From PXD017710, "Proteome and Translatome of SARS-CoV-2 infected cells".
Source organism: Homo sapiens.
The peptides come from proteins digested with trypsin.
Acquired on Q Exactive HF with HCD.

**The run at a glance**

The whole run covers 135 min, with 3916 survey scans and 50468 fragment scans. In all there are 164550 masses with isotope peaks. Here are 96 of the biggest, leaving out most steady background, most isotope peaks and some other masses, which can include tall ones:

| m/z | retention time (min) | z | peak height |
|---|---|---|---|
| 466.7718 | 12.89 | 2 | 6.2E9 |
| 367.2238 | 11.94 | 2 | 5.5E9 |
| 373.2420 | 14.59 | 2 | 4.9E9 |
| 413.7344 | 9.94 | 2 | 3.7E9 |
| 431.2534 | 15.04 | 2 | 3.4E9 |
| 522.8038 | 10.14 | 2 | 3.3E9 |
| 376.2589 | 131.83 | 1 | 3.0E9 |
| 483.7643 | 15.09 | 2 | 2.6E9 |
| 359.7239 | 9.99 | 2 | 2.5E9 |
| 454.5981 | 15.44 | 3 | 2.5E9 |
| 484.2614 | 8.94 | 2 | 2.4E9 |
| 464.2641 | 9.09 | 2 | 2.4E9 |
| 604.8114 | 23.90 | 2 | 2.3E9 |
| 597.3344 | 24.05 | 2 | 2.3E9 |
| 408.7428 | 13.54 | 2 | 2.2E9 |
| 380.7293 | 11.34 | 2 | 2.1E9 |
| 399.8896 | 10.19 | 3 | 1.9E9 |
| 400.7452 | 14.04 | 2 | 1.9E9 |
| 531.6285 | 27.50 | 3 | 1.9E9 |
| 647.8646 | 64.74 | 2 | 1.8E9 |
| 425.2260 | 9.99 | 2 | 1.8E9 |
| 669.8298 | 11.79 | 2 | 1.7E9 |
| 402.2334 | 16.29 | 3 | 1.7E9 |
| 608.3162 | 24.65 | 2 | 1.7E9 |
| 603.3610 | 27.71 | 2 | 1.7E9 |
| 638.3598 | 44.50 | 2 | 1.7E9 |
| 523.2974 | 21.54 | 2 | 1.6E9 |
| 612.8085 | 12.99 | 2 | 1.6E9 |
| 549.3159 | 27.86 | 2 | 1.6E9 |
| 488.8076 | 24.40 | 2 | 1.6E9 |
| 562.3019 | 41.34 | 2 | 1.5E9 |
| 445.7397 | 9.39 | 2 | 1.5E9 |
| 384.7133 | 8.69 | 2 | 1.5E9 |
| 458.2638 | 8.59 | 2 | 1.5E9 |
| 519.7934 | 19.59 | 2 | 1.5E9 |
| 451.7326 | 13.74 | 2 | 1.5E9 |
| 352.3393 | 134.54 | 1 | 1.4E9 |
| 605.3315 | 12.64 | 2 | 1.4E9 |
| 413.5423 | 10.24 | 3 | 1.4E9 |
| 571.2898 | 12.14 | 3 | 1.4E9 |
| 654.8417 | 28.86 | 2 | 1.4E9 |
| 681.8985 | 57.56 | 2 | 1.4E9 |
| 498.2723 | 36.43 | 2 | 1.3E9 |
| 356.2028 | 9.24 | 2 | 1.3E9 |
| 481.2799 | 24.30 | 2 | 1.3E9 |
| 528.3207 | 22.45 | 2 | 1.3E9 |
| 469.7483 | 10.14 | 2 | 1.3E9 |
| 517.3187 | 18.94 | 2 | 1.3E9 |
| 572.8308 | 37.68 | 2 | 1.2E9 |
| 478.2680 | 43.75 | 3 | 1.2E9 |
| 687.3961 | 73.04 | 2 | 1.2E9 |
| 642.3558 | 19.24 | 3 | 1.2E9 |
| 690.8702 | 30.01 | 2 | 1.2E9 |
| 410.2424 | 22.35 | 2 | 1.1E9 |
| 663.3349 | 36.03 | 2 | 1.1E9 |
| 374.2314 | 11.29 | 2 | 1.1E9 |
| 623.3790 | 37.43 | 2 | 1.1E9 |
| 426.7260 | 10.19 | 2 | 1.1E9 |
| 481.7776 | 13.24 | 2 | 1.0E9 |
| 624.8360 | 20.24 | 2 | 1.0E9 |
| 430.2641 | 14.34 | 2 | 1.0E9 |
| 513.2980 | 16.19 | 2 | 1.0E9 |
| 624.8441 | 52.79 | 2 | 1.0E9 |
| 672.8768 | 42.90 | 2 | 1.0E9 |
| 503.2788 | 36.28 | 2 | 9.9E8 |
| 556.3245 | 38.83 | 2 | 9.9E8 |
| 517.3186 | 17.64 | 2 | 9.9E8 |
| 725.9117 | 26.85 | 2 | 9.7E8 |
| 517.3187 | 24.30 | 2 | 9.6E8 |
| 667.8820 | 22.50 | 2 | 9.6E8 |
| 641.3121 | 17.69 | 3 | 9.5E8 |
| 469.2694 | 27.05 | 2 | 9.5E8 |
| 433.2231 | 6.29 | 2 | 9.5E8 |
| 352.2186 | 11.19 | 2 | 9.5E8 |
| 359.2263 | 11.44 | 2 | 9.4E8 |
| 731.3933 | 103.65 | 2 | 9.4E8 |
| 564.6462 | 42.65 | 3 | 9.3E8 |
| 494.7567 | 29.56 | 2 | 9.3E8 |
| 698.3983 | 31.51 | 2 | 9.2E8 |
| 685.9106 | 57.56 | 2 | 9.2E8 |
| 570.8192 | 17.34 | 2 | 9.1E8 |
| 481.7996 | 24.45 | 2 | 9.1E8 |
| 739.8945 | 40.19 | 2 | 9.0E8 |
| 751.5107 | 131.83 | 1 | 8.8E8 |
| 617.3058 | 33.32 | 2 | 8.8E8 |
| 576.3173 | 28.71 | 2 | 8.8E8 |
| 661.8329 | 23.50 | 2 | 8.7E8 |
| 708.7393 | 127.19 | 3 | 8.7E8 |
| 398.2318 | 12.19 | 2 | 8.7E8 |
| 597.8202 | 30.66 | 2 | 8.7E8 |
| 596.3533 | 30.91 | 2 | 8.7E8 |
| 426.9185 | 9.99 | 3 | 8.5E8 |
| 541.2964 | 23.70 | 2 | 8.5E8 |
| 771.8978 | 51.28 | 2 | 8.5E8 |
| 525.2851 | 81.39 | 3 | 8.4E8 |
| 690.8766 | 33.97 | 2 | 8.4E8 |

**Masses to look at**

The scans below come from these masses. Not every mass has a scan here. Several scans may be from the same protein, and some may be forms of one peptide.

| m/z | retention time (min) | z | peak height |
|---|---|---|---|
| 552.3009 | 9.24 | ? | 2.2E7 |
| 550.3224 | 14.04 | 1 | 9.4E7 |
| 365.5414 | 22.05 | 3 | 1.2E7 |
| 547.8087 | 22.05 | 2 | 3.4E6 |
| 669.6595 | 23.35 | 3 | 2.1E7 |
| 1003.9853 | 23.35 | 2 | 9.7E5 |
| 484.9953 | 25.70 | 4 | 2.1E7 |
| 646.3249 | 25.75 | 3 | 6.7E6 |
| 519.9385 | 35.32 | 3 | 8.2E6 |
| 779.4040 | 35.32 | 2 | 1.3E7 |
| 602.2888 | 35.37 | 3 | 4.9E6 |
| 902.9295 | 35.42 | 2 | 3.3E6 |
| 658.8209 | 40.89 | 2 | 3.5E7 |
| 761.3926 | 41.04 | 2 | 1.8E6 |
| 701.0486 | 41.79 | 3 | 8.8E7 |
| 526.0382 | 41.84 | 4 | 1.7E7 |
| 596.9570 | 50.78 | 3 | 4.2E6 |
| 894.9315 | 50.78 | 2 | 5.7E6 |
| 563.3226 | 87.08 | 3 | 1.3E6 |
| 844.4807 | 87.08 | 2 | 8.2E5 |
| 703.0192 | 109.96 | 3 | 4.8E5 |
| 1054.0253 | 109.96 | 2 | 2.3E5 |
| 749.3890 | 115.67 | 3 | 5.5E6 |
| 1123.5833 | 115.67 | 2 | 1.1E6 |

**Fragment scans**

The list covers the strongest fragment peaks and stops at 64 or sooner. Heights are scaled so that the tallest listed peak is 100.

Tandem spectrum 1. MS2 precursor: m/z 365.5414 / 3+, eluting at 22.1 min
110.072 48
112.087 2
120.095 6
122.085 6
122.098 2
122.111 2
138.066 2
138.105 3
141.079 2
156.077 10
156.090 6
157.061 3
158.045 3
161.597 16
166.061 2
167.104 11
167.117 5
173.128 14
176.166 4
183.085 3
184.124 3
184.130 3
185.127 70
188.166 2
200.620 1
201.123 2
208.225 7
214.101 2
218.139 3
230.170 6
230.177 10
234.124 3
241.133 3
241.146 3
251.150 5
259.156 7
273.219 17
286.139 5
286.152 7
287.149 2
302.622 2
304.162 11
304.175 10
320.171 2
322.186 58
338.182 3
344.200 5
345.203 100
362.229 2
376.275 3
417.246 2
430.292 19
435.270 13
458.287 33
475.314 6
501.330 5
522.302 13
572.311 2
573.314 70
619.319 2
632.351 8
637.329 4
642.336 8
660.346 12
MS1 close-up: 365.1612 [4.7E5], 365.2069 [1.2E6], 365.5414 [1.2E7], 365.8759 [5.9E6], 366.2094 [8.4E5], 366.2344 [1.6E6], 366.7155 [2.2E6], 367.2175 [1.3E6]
Assigned peaks: 112.087 -> imm(R-NH3), 161.597 -> y2++, 173.128 -> internal-SI-CO, 201.123 -> internal-SI, 218.139 -> y3++, 230.170 -> tag ion, 304.175 -> y2-H2O, 322.186 -> y2, 435.270 -> y3, 522.302 -> y4, 619.319 -> y5-H2O, 637.329 -> y5, 642.336 -> b4-H2O, 660.346 -> b4
Leading candidate: [TMT6plex]-DLDSIFR
Estimated confidence: 0.99

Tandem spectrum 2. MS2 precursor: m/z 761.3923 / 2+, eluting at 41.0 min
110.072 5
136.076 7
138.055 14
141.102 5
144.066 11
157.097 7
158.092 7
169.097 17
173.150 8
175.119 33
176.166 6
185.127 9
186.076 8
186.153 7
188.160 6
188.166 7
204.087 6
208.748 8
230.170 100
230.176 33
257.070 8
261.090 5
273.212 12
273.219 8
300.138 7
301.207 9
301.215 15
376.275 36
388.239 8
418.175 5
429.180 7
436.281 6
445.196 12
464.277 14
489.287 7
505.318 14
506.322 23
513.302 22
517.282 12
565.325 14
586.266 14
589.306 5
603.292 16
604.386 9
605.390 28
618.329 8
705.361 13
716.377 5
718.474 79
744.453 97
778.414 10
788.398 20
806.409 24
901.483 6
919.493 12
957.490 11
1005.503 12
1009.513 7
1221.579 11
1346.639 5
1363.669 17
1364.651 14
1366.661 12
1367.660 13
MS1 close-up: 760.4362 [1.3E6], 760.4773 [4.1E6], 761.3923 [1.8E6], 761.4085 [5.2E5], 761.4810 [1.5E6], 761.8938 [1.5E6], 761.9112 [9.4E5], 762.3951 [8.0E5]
Assigned peaks: 158.092 -> y1-NH3, 175.119 -> y1, 230.170 -> tag ion, 273.212 -> a1, 300.138 -> internal-PAM, 301.207 -> b1, 388.239 -> b2, 418.175 -> y3-NH3, 429.180 -> internal-PAME, 489.287 -> a3, 517.282 -> b3, 586.266 -> y5-NH3, 603.292 -> y5, 618.329 -> b4, 705.361 -> b5, 716.377 -> y6, 778.414 -> a6, 788.398 -> b6-H2O, 806.409 -> b6, 901.483 -> b7-H2O, 919.493 -> b7, 1005.503 -> y9, 1221.579 -> y11
Leading candidate: [TMT6plex]-ASETSTIPAMER
Estimated confidence: 0.99

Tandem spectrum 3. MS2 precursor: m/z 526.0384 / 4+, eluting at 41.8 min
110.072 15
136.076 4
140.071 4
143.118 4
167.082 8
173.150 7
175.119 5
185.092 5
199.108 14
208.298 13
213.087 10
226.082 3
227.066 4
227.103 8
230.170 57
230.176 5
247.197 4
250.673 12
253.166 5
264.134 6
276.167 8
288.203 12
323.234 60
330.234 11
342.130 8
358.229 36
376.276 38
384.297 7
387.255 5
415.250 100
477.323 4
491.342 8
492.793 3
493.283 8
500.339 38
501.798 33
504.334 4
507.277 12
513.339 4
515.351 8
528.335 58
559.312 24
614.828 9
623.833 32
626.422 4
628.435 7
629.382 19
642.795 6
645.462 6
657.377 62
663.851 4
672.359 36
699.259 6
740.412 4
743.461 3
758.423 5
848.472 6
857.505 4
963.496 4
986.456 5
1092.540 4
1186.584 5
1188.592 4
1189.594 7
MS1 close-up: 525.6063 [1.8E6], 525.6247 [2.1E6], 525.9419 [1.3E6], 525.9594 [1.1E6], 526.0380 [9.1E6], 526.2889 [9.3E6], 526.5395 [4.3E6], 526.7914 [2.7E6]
Assigned peaks: 199.108 -> internal-TP, 227.103 -> internal-PE, 230.170 -> tag ion, 323.234 -> y3++, 330.234 -> a1, 342.130 -> internal-PED, 358.229 -> b1, 376.276 -> y1, 387.255 -> a2, 415.250 -> b2, 492.793 -> y6-H2O++, 493.283 -> y6-NH3++, 500.339 -> a3, 501.798 -> y6++, 515.351 -> y2-NH3, 528.335 -> b3, 559.312 -> y7++, 614.828 -> y8-H2O++, 623.833 -> y8++, 628.435 -> y3-NH3, 629.382 -> a4, 645.462 -> y3, 657.377 -> b4, 663.851 -> y9-NH3++, 672.359 -> y9++, 699.259 -> internal-PEDQND, 740.412 -> b5-H2O, 743.461 -> y4-NH3, 758.423 -> b5, 857.505 -> y5-NH3
Leading candidate: [TMT6plex]-QGIETPEDQNDLRK[TMT6plex]
Estimated confidence: 0.99

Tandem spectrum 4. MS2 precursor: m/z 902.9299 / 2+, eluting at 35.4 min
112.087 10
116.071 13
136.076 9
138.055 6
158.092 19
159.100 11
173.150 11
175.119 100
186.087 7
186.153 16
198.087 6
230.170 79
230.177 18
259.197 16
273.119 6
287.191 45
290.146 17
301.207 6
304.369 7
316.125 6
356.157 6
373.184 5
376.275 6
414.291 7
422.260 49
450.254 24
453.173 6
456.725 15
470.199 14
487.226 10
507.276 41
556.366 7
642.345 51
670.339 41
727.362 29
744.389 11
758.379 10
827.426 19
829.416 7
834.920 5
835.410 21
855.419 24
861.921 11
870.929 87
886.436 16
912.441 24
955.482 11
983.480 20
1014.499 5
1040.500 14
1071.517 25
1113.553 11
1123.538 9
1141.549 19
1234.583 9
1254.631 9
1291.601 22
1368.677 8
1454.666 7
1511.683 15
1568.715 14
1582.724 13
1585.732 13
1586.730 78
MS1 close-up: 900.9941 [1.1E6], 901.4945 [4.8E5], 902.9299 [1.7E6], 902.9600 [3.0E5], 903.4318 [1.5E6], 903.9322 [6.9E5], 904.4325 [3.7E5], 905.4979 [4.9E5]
Assigned peaks: 112.087 -> imm(R-NH3), 136.076 -> imm(Y), 158.092 -> y1-NH3, 175.119 -> y1, 186.087 -> internal-GQ, 230.170 -> tag ion, 259.197 -> a1, 273.119 -> y2-NH3, 287.191 -> b1, 290.146 -> y2, 373.184 -> y3-CH4SO, 422.260 -> a2, 450.254 -> b2, 487.226 -> y4-CH4SO, 507.276 -> b3, 642.345 -> a4, 670.339 -> b4, 727.362 -> b5, 758.379 -> y7-CH4SO, 827.426 -> a6, 829.416 -> y8-CH4SO, 855.419 -> b6, 870.929 -> precursor-CH4SO++, 886.436 -> y9-CH4SO, 912.441 -> b7, 955.482 -> a8, 983.480 -> b8, 1014.499 -> y10-CH4SO, 1040.500 -> b9, 1071.517 -> y11-CH4SO, 1113.553 -> a10, 1123.538 -> b10-H2O, 1141.549 -> b10, 1234.583 -> y12-CH4SO, 1254.631 -> b11, 1291.601 -> y13-CH4SO, 1368.677 -> b12, 1454.666 -> y14-CH4SO
Leading candidate: [TMT6plex]-GYGYGQGAGTLNM[Oxidation]DR
Estimated confidence: 0.99

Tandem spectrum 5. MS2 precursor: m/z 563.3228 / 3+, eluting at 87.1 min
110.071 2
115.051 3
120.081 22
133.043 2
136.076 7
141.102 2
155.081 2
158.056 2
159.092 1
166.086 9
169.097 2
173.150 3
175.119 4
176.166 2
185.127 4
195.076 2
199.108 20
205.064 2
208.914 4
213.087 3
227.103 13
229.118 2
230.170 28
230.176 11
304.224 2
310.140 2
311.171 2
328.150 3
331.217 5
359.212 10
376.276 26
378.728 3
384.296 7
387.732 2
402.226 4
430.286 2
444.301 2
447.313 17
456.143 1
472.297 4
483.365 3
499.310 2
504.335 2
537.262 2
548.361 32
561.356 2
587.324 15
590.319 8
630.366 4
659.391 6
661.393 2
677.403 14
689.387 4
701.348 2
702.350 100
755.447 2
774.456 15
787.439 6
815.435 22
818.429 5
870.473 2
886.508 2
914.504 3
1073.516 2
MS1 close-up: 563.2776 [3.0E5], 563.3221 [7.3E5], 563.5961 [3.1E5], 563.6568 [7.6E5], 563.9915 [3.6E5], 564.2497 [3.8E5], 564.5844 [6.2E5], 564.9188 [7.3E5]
Assigned peaks: 199.108 -> internal-PE-CO, 227.103 -> internal-PE, 229.118 -> internal-LD, 230.170 -> tag ion, 310.140 -> internal-PET-H2O, 328.150 -> internal-PET, 331.217 -> a1, 359.212 -> b1, 376.276 -> y1, 378.728 -> y5-H2O++, 387.732 -> y5++, 430.286 -> y2-NH3, 444.301 -> a2, 447.313 -> y2, 472.297 -> b2, 548.361 -> y3, 587.324 -> b3, 659.391 -> y4-H2O, 677.403 -> y4, 702.350 -> b4, 774.456 -> y5, 787.439 -> a5, 815.435 -> b5, 886.508 -> a6, 914.504 -> b6
Leading candidate: [TMT6plex]-ELDDLVPETAK[TMT6plex]
Estimated confidence: 0.99

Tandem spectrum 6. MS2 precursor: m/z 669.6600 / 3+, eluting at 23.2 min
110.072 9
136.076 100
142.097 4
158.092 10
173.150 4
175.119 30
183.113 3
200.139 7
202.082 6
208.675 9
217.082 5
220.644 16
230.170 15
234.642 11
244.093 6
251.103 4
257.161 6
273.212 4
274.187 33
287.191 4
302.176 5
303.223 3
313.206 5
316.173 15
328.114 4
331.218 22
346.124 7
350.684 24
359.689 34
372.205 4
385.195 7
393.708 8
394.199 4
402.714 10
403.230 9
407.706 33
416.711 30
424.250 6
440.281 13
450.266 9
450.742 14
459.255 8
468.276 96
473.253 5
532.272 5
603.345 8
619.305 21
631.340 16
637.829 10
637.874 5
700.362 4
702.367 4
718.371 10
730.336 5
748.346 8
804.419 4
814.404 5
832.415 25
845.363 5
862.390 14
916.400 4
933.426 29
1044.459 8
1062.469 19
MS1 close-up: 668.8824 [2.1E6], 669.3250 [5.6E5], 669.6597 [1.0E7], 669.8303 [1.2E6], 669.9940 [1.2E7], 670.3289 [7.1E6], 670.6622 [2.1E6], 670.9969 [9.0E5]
Assigned peaks: 110.072 -> imm(H), 136.076 -> imm(Y), 158.092 -> y1-NH3, 175.119 -> y1, 202.082 -> internal-SN, 217.082 -> internal-ES, 230.170 -> tag ion, 234.642 -> b2++, 244.093 -> internal-NE, 251.103 -> internal-YS, 257.161 -> y2-NH3, 274.187 -> y2, 303.223 -> a1, 316.173 -> b3++, 328.114 -> internal-ESE-H2O, 331.218 -> b1, 346.124 -> internal-ESE, 350.684 -> b4-H2O++, 359.689 -> b4++, 403.230 -> y3, 407.706 -> b5-H2O++, 416.711 -> b5++, 440.281 -> a2, 450.266 -> b2-H2O, 468.276 -> b2, 473.253 -> b6++, 532.272 -> y4, 603.345 -> a3, 619.305 -> y5, 631.340 -> b3, 700.362 -> b4-H2O, 718.371 -> b4, 730.336 -> y6-H2O, 748.346 -> y6, 804.419 -> a5, 814.404 -> b5-H2O, 832.415 -> b5, 845.363 -> y7-NH3, 862.390 -> y7, 916.400 -> y8-NH3, 933.426 -> y8, 1044.459 -> y9-H2O, 1062.469 -> y9
Leading candidate: [TMT6plex]-THYSNIEANESEEVR
Estimated confidence: 0.99

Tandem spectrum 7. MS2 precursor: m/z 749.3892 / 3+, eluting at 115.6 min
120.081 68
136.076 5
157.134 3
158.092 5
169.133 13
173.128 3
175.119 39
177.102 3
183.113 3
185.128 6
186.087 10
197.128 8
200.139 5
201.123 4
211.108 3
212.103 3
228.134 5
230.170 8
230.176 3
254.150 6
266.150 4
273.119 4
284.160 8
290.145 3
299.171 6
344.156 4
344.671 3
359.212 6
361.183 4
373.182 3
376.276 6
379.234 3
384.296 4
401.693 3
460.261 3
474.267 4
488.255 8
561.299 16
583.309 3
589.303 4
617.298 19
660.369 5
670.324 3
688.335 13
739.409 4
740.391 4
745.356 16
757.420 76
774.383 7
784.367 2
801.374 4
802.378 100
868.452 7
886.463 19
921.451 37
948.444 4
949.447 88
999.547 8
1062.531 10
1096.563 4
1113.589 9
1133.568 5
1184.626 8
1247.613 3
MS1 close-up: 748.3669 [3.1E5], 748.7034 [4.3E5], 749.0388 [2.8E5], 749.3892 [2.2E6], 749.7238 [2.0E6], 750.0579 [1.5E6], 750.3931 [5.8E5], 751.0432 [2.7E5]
Assigned peaks: 120.081 -> imm(F), 157.134 -> internal-IA-CO, 158.092 -> y1-NH3, 169.133 -> internal-PV-CO, 173.128 -> internal-SL-CO, 175.119 -> y1, 183.113 -> internal-SL-H2O, 185.128 -> internal-IA, 186.087 -> internal-AN, 197.128 -> internal-PV, 200.139 -> internal-NL-CO, 201.123 -> internal-SL, 228.134 -> internal-NL, 230.170 -> tag ion, 266.150 -> internal-PVS-H2O, 273.119 -> y2-NH3, 284.160 -> internal-PVS, 290.145 -> y2, 299.171 -> internal-IAN, 344.156 -> y3-NH3, 359.212 -> b1, 361.183 -> y3, 460.261 -> a2, 474.267 -> y4, 488.255 -> b2, 561.299 -> y5, 583.309 -> internal-PVSLAD, 589.303 -> a3, 617.298 -> b3, 660.369 -> y6, 670.324 -> b4-H2O, 688.335 -> b4, 739.409 -> y7-H2O, 740.391 -> y7-NH3, 745.356 -> b5, 757.420 -> y7, 774.383 -> a6, 784.367 -> b6-H2O, 802.378 -> b6, 868.452 -> y8-H2O, 886.463 -> y8, 921.451 -> a7, 949.447 -> b7, 999.547 -> y9, 1062.531 -> b8, 1096.563 -> y10-NH3, 1113.589 -> y10, 1133.568 -> b9, 1184.626 -> y11, 1247.613 -> b10
Leading candidate: [TMT6plex]-EEEAGGFIANLEPVSLADR
Estimated confidence: 0.99

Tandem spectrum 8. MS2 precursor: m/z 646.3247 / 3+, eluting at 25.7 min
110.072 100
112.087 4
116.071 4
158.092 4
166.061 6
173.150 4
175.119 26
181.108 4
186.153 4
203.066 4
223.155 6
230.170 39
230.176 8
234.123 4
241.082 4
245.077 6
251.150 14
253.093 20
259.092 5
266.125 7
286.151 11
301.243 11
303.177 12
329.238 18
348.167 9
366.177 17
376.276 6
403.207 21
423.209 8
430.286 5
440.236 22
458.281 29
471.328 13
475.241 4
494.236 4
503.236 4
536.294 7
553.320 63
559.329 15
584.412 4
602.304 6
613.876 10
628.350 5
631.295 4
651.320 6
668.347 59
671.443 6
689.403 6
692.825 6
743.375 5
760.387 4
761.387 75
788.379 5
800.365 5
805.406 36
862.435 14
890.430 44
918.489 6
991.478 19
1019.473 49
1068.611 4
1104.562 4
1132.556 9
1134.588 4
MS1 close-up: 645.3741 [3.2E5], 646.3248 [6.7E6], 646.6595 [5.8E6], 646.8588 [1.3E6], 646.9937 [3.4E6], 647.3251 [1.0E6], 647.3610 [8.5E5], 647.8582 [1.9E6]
Assigned peaks: 110.072 -> imm(H), 112.087 -> imm(R-NH3), 158.092 -> y1-NH3, 175.119 -> y1, 203.066 -> internal-SD, 223.155 -> internal-IH-CO, 230.170 -> tag ion, 241.082 -> internal-EE-H2O, 245.077 -> internal-DE, 251.150 -> internal-IH, 253.093 -> internal-HD, 259.092 -> internal-EE, 266.125 -> internal-HQ, 286.151 -> y2-NH3, 301.243 -> a1, 303.177 -> y2, 329.238 -> b1, 366.177 -> internal-IHD, 403.207 -> y6++, 423.209 -> y3-NH3, 430.286 -> a2, 440.236 -> y3, 458.281 -> b2, 494.236 -> internal-DLHQ, 503.236 -> internal-HDLH, 536.294 -> y4-NH3, 553.320 -> y4, 559.329 -> b3, 628.350 -> b4-H2O, 651.320 -> y5-NH3, 668.347 -> y5, 692.825 -> b10++, 743.375 -> b5-H2O, 761.387 -> b5, 788.379 -> y6-NH3, 805.406 -> y6, 862.435 -> a6, 890.430 -> b6, 918.489 -> y7, 991.478 -> a7, 1019.473 -> b7, 1104.562 -> a8, 1132.556 -> b8
Leading candidate: [TMT6plex]-VETSDEEIHDLHQR
Estimated confidence: 0.99

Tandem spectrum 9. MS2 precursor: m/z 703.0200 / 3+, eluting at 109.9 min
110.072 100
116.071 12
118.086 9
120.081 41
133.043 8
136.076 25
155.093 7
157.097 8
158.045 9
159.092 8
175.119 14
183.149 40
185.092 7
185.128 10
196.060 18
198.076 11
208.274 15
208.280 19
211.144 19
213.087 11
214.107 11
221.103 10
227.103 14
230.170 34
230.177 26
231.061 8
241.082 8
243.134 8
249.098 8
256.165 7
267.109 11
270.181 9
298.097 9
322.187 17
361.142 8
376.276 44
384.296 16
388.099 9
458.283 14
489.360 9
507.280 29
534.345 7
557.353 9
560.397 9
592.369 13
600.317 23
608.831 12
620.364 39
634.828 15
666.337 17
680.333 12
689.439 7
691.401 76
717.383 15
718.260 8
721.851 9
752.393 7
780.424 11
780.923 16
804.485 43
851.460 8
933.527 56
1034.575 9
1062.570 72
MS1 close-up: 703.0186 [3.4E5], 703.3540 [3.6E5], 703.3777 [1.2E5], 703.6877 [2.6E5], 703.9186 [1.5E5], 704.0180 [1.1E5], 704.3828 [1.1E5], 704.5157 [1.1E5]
Assigned peaks: 110.072 -> imm(H), 118.086 -> y1, 120.081 -> imm(F), 133.043 -> imm(C(cam)), 136.076 -> imm(Y), 183.149 -> internal-PI-CO, 185.092 -> internal-DP-CO, 185.128 -> internal-LA, 211.144 -> internal-PI, 213.087 -> internal-DP, 230.170 -> tag ion, 243.134 -> internal-IE, 249.098 -> internal-EH-H2O, 267.109 -> internal-EH, 298.097 -> internal-HC[Carbamidomethyl], 507.280 -> b2, 592.369 -> a3, 600.317 -> b8++, 620.364 -> b3, 680.333 -> b9++, 691.401 -> b4, 721.851 -> b10-H2O++, 804.485 -> b5, 933.527 -> b6, 1034.575 -> a7, 1062.570 -> b7
Leading candidate: [TMT6plex]-YNLAIEEHC[Carbamidomethyl]TFGDPIV
Estimated confidence: 0.99

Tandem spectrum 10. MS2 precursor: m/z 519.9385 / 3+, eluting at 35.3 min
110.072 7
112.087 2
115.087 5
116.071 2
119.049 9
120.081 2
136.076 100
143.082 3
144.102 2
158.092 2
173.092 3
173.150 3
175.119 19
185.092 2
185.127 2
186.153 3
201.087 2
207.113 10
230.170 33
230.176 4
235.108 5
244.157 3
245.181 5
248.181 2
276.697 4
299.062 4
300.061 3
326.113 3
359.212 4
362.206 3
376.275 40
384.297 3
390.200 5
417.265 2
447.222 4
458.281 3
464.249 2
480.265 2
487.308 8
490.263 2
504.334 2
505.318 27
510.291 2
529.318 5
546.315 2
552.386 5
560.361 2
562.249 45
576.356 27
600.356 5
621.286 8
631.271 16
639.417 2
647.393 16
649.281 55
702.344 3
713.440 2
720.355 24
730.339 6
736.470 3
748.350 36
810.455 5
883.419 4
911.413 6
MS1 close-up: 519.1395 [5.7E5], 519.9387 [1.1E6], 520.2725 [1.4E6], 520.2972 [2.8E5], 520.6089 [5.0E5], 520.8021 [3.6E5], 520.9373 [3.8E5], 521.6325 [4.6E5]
Assigned peaks: 115.087 -> internal-AA-CO, 136.076 -> imm(Y), 143.082 -> internal-AA, 173.092 -> internal-AE-CO, 201.087 -> internal-AE, 207.113 -> internal-YA-CO, 230.170 -> tag ion, 235.108 -> internal-YA, 244.157 -> y2-H2O++, 362.206 -> a1, 376.275 -> y1, 390.200 -> b1, 447.222 -> b2, 487.308 -> y2-H2O, 490.263 -> y7-NH3++, 505.318 -> y2, 562.249 -> b3, 576.356 -> y3, 621.286 -> a4, 631.271 -> b4-H2O, 647.393 -> y4, 649.281 -> b4, 720.355 -> a5, 730.339 -> b5-H2O, 748.350 -> b5, 810.455 -> y5, 883.419 -> a6, 911.413 -> b6
Leading candidate: [TMT6plex]-C[Carbamidomethyl]GDSVYAAEK[TMT6plex]
Estimated confidence: 0.99

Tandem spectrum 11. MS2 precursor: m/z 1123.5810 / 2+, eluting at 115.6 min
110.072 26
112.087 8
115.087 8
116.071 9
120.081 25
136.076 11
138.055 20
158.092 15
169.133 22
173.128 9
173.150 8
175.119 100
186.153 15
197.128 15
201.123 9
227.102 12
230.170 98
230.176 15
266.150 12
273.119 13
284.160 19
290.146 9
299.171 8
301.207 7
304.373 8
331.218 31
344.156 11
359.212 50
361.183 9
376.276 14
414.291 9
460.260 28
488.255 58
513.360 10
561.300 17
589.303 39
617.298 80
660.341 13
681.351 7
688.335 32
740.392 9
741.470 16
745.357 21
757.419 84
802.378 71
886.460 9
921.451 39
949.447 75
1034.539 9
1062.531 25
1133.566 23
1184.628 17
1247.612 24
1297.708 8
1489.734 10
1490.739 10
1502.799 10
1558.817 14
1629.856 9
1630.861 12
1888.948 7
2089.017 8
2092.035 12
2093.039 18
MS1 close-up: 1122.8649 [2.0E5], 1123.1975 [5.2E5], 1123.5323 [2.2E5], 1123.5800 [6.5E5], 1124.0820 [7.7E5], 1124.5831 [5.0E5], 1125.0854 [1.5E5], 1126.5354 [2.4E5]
The same neutral mass as scan 7, in a different charge state and at about the same time. The peaks in common include scan 7's b10, y1, y2, y3, y5, y7, y8 and y11.
Assigned peaks: 112.087 -> imm(R-NH3), 120.081 -> imm(F), 158.092 -> y1-NH3, 169.133 -> internal-PV-CO, 173.128 -> internal-SL-CO, 175.119 -> y1, 197.128 -> internal-PV, 201.123 -> internal-SL, 227.102 -> internal-EP, 230.170 -> tag ion, 266.150 -> internal-PVS-H2O, 273.119 -> y2-NH3, 284.160 -> internal-PVS, 290.146 -> y2, 299.171 -> internal-IAN, 331.218 -> a1, 344.156 -> y3-NH3, 359.212 -> b1, 361.183 -> y3, 460.260 -> a2, 488.255 -> b2, 561.300 -> y5, 589.303 -> a3, 617.298 -> b3, 660.341 -> a4, 688.335 -> b4, 740.392 -> y7-NH3, 745.357 -> b5, 757.419 -> y7, 802.378 -> b6, 886.460 -> y8, 921.451 -> a7, 949.447 -> b7, 1034.539 -> a8, 1062.531 -> b8, 1133.566 -> b9, 1184.628 -> y11, 1247.612 -> b10, 1297.708 -> y12, 1489.734 -> b12, 1490.739 -> b12 isotope, 1558.817 -> y15, 1629.856 -> y16, 1630.861 -> y16 isotope
Leading candidate: [TMT6plex]-EEEAGGFIANLEPVSLADR
Estimated confidence: 0.99

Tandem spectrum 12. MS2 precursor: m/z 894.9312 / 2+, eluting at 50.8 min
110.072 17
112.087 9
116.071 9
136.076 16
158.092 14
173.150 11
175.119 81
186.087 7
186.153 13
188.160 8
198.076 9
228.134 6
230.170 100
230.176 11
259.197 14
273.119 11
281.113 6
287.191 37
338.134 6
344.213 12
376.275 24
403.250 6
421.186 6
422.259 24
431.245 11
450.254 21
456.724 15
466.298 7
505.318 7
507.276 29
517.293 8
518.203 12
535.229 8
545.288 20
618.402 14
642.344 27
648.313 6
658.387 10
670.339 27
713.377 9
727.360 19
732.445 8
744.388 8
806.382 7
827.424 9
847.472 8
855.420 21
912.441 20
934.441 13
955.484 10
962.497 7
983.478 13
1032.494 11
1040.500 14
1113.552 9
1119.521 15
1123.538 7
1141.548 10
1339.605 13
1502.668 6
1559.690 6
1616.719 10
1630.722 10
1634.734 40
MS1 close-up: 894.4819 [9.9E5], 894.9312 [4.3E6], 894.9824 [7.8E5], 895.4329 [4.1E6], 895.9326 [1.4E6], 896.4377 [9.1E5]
Relative to scan 4, the neutral mass is about 16.00 Da lighter. The peaks in common include scan 4's b4, b5, b6, b7, b8, b9, b10 and y1.
Assigned peaks: 112.087 -> imm(R-NH3), 136.076 -> imm(Y), 158.092 -> y1-NH3, 175.119 -> y1, 186.087 -> internal-GQ, 228.134 -> internal-LN, 230.170 -> tag ion, 259.197 -> a1, 273.119 -> y2-NH3, 287.191 -> b1, 421.186 -> y3, 422.259 -> a2, 450.254 -> b2, 507.276 -> b3, 518.203 -> y4-NH3, 535.229 -> y4, 642.344 -> a4, 648.313 -> y5, 670.339 -> b4, 727.360 -> b5, 806.382 -> y7, 827.424 -> a6, 855.420 -> b6, 912.441 -> b7, 934.441 -> y9, 955.484 -> a8, 983.478 -> b8, 1040.500 -> b9, 1113.552 -> a10, 1119.521 -> y11, 1123.538 -> b10-H2O, 1141.548 -> b10, 1339.605 -> y13, 1502.668 -> y14
Leading candidate: [TMT6plex]-GYGYGQGAGTLNMDR
Estimated confidence: 0.99

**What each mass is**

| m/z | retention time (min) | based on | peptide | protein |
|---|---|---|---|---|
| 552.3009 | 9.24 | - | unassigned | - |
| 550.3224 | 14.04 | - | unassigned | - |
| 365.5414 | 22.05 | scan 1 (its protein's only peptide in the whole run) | [TMT6plex]-DLDSIFR | KXD1 (rests on one peptide) |
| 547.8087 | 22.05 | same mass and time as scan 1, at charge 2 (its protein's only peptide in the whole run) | [TMT6plex]-DLDSIFR | KXD1 (rests on one peptide) |
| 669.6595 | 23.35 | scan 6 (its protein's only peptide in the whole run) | [TMT6plex]-THYSNIEANESEEVR | CAPNS1 (rests on one peptide) |
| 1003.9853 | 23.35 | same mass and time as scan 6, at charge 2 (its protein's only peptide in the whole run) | [TMT6plex]-THYSNIEANESEEVR | CAPNS1 (rests on one peptide) |
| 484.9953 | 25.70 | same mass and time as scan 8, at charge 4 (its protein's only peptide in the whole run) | [TMT6plex]-VETSDEEIHDLHQR | EPHX1 (rests on one peptide) |
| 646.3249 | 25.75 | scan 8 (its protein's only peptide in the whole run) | [TMT6plex]-VETSDEEIHDLHQR | EPHX1 (rests on one peptide) |
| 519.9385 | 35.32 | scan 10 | [TMT6plex]-C[Carbamidomethyl]GDSVYAAEK[TMT6plex] | CSRP2 |
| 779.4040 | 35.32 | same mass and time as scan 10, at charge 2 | [TMT6plex]-C[Carbamidomethyl]GDSVYAAEK[TMT6plex] | CSRP2 |
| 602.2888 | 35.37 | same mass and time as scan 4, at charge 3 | [TMT6plex]-GYGYGQGAGTLNM[Oxidation]DR | CSRP2 |
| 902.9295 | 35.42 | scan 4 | [TMT6plex]-GYGYGQGAGTLNM[Oxidation]DR | CSRP2 |
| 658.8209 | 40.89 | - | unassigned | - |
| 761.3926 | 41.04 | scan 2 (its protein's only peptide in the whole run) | [TMT6plex]-ASETSTIPAMER | ACAD10 (rests on one peptide) |
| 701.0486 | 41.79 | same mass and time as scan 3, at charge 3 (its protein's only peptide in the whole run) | [TMT6plex]-QGIETPEDQNDLRK[TMT6plex] | SF1 (rests on one peptide) |
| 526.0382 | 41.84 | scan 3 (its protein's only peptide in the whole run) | [TMT6plex]-QGIETPEDQNDLRK[TMT6plex] | SF1 (rests on one peptide) |
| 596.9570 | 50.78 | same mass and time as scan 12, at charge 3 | [TMT6plex]-GYGYGQGAGTLNMDR | CSRP2 |
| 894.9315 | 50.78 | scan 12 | [TMT6plex]-GYGYGQGAGTLNMDR | CSRP2 |
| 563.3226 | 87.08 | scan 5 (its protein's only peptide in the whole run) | [TMT6plex]-ELDDLVPETAK[TMT6plex] | SMARCC2 (rests on one peptide) |
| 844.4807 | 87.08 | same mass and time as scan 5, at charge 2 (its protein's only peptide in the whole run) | [TMT6plex]-ELDDLVPETAK[TMT6plex] | SMARCC2 (rests on one peptide) |
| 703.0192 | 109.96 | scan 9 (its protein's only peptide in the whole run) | [TMT6plex]-YNLAIEEHC[Carbamidomethyl]TFGDPIV | CTSZ (rests on one peptide) |
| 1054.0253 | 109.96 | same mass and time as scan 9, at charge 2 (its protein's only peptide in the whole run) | [TMT6plex]-YNLAIEEHC[Carbamidomethyl]TFGDPIV | CTSZ (rests on one peptide) |
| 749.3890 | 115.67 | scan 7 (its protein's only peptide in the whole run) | [TMT6plex]-EEEAGGFIANLEPVSLADR | EXOSC2 (rests on one peptide) |
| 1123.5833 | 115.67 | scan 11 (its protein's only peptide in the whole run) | [TMT6plex]-EEEAGGFIANLEPVSLADR | EXOSC2 (rests on one peptide) |

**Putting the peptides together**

- Scans 4, 10 and 12: 2 peptides of Cysteine and glycine-rich protein 2 (CSRP2, Q16527). These scans cover residues 70-84 and 122-131 of its 193 residues.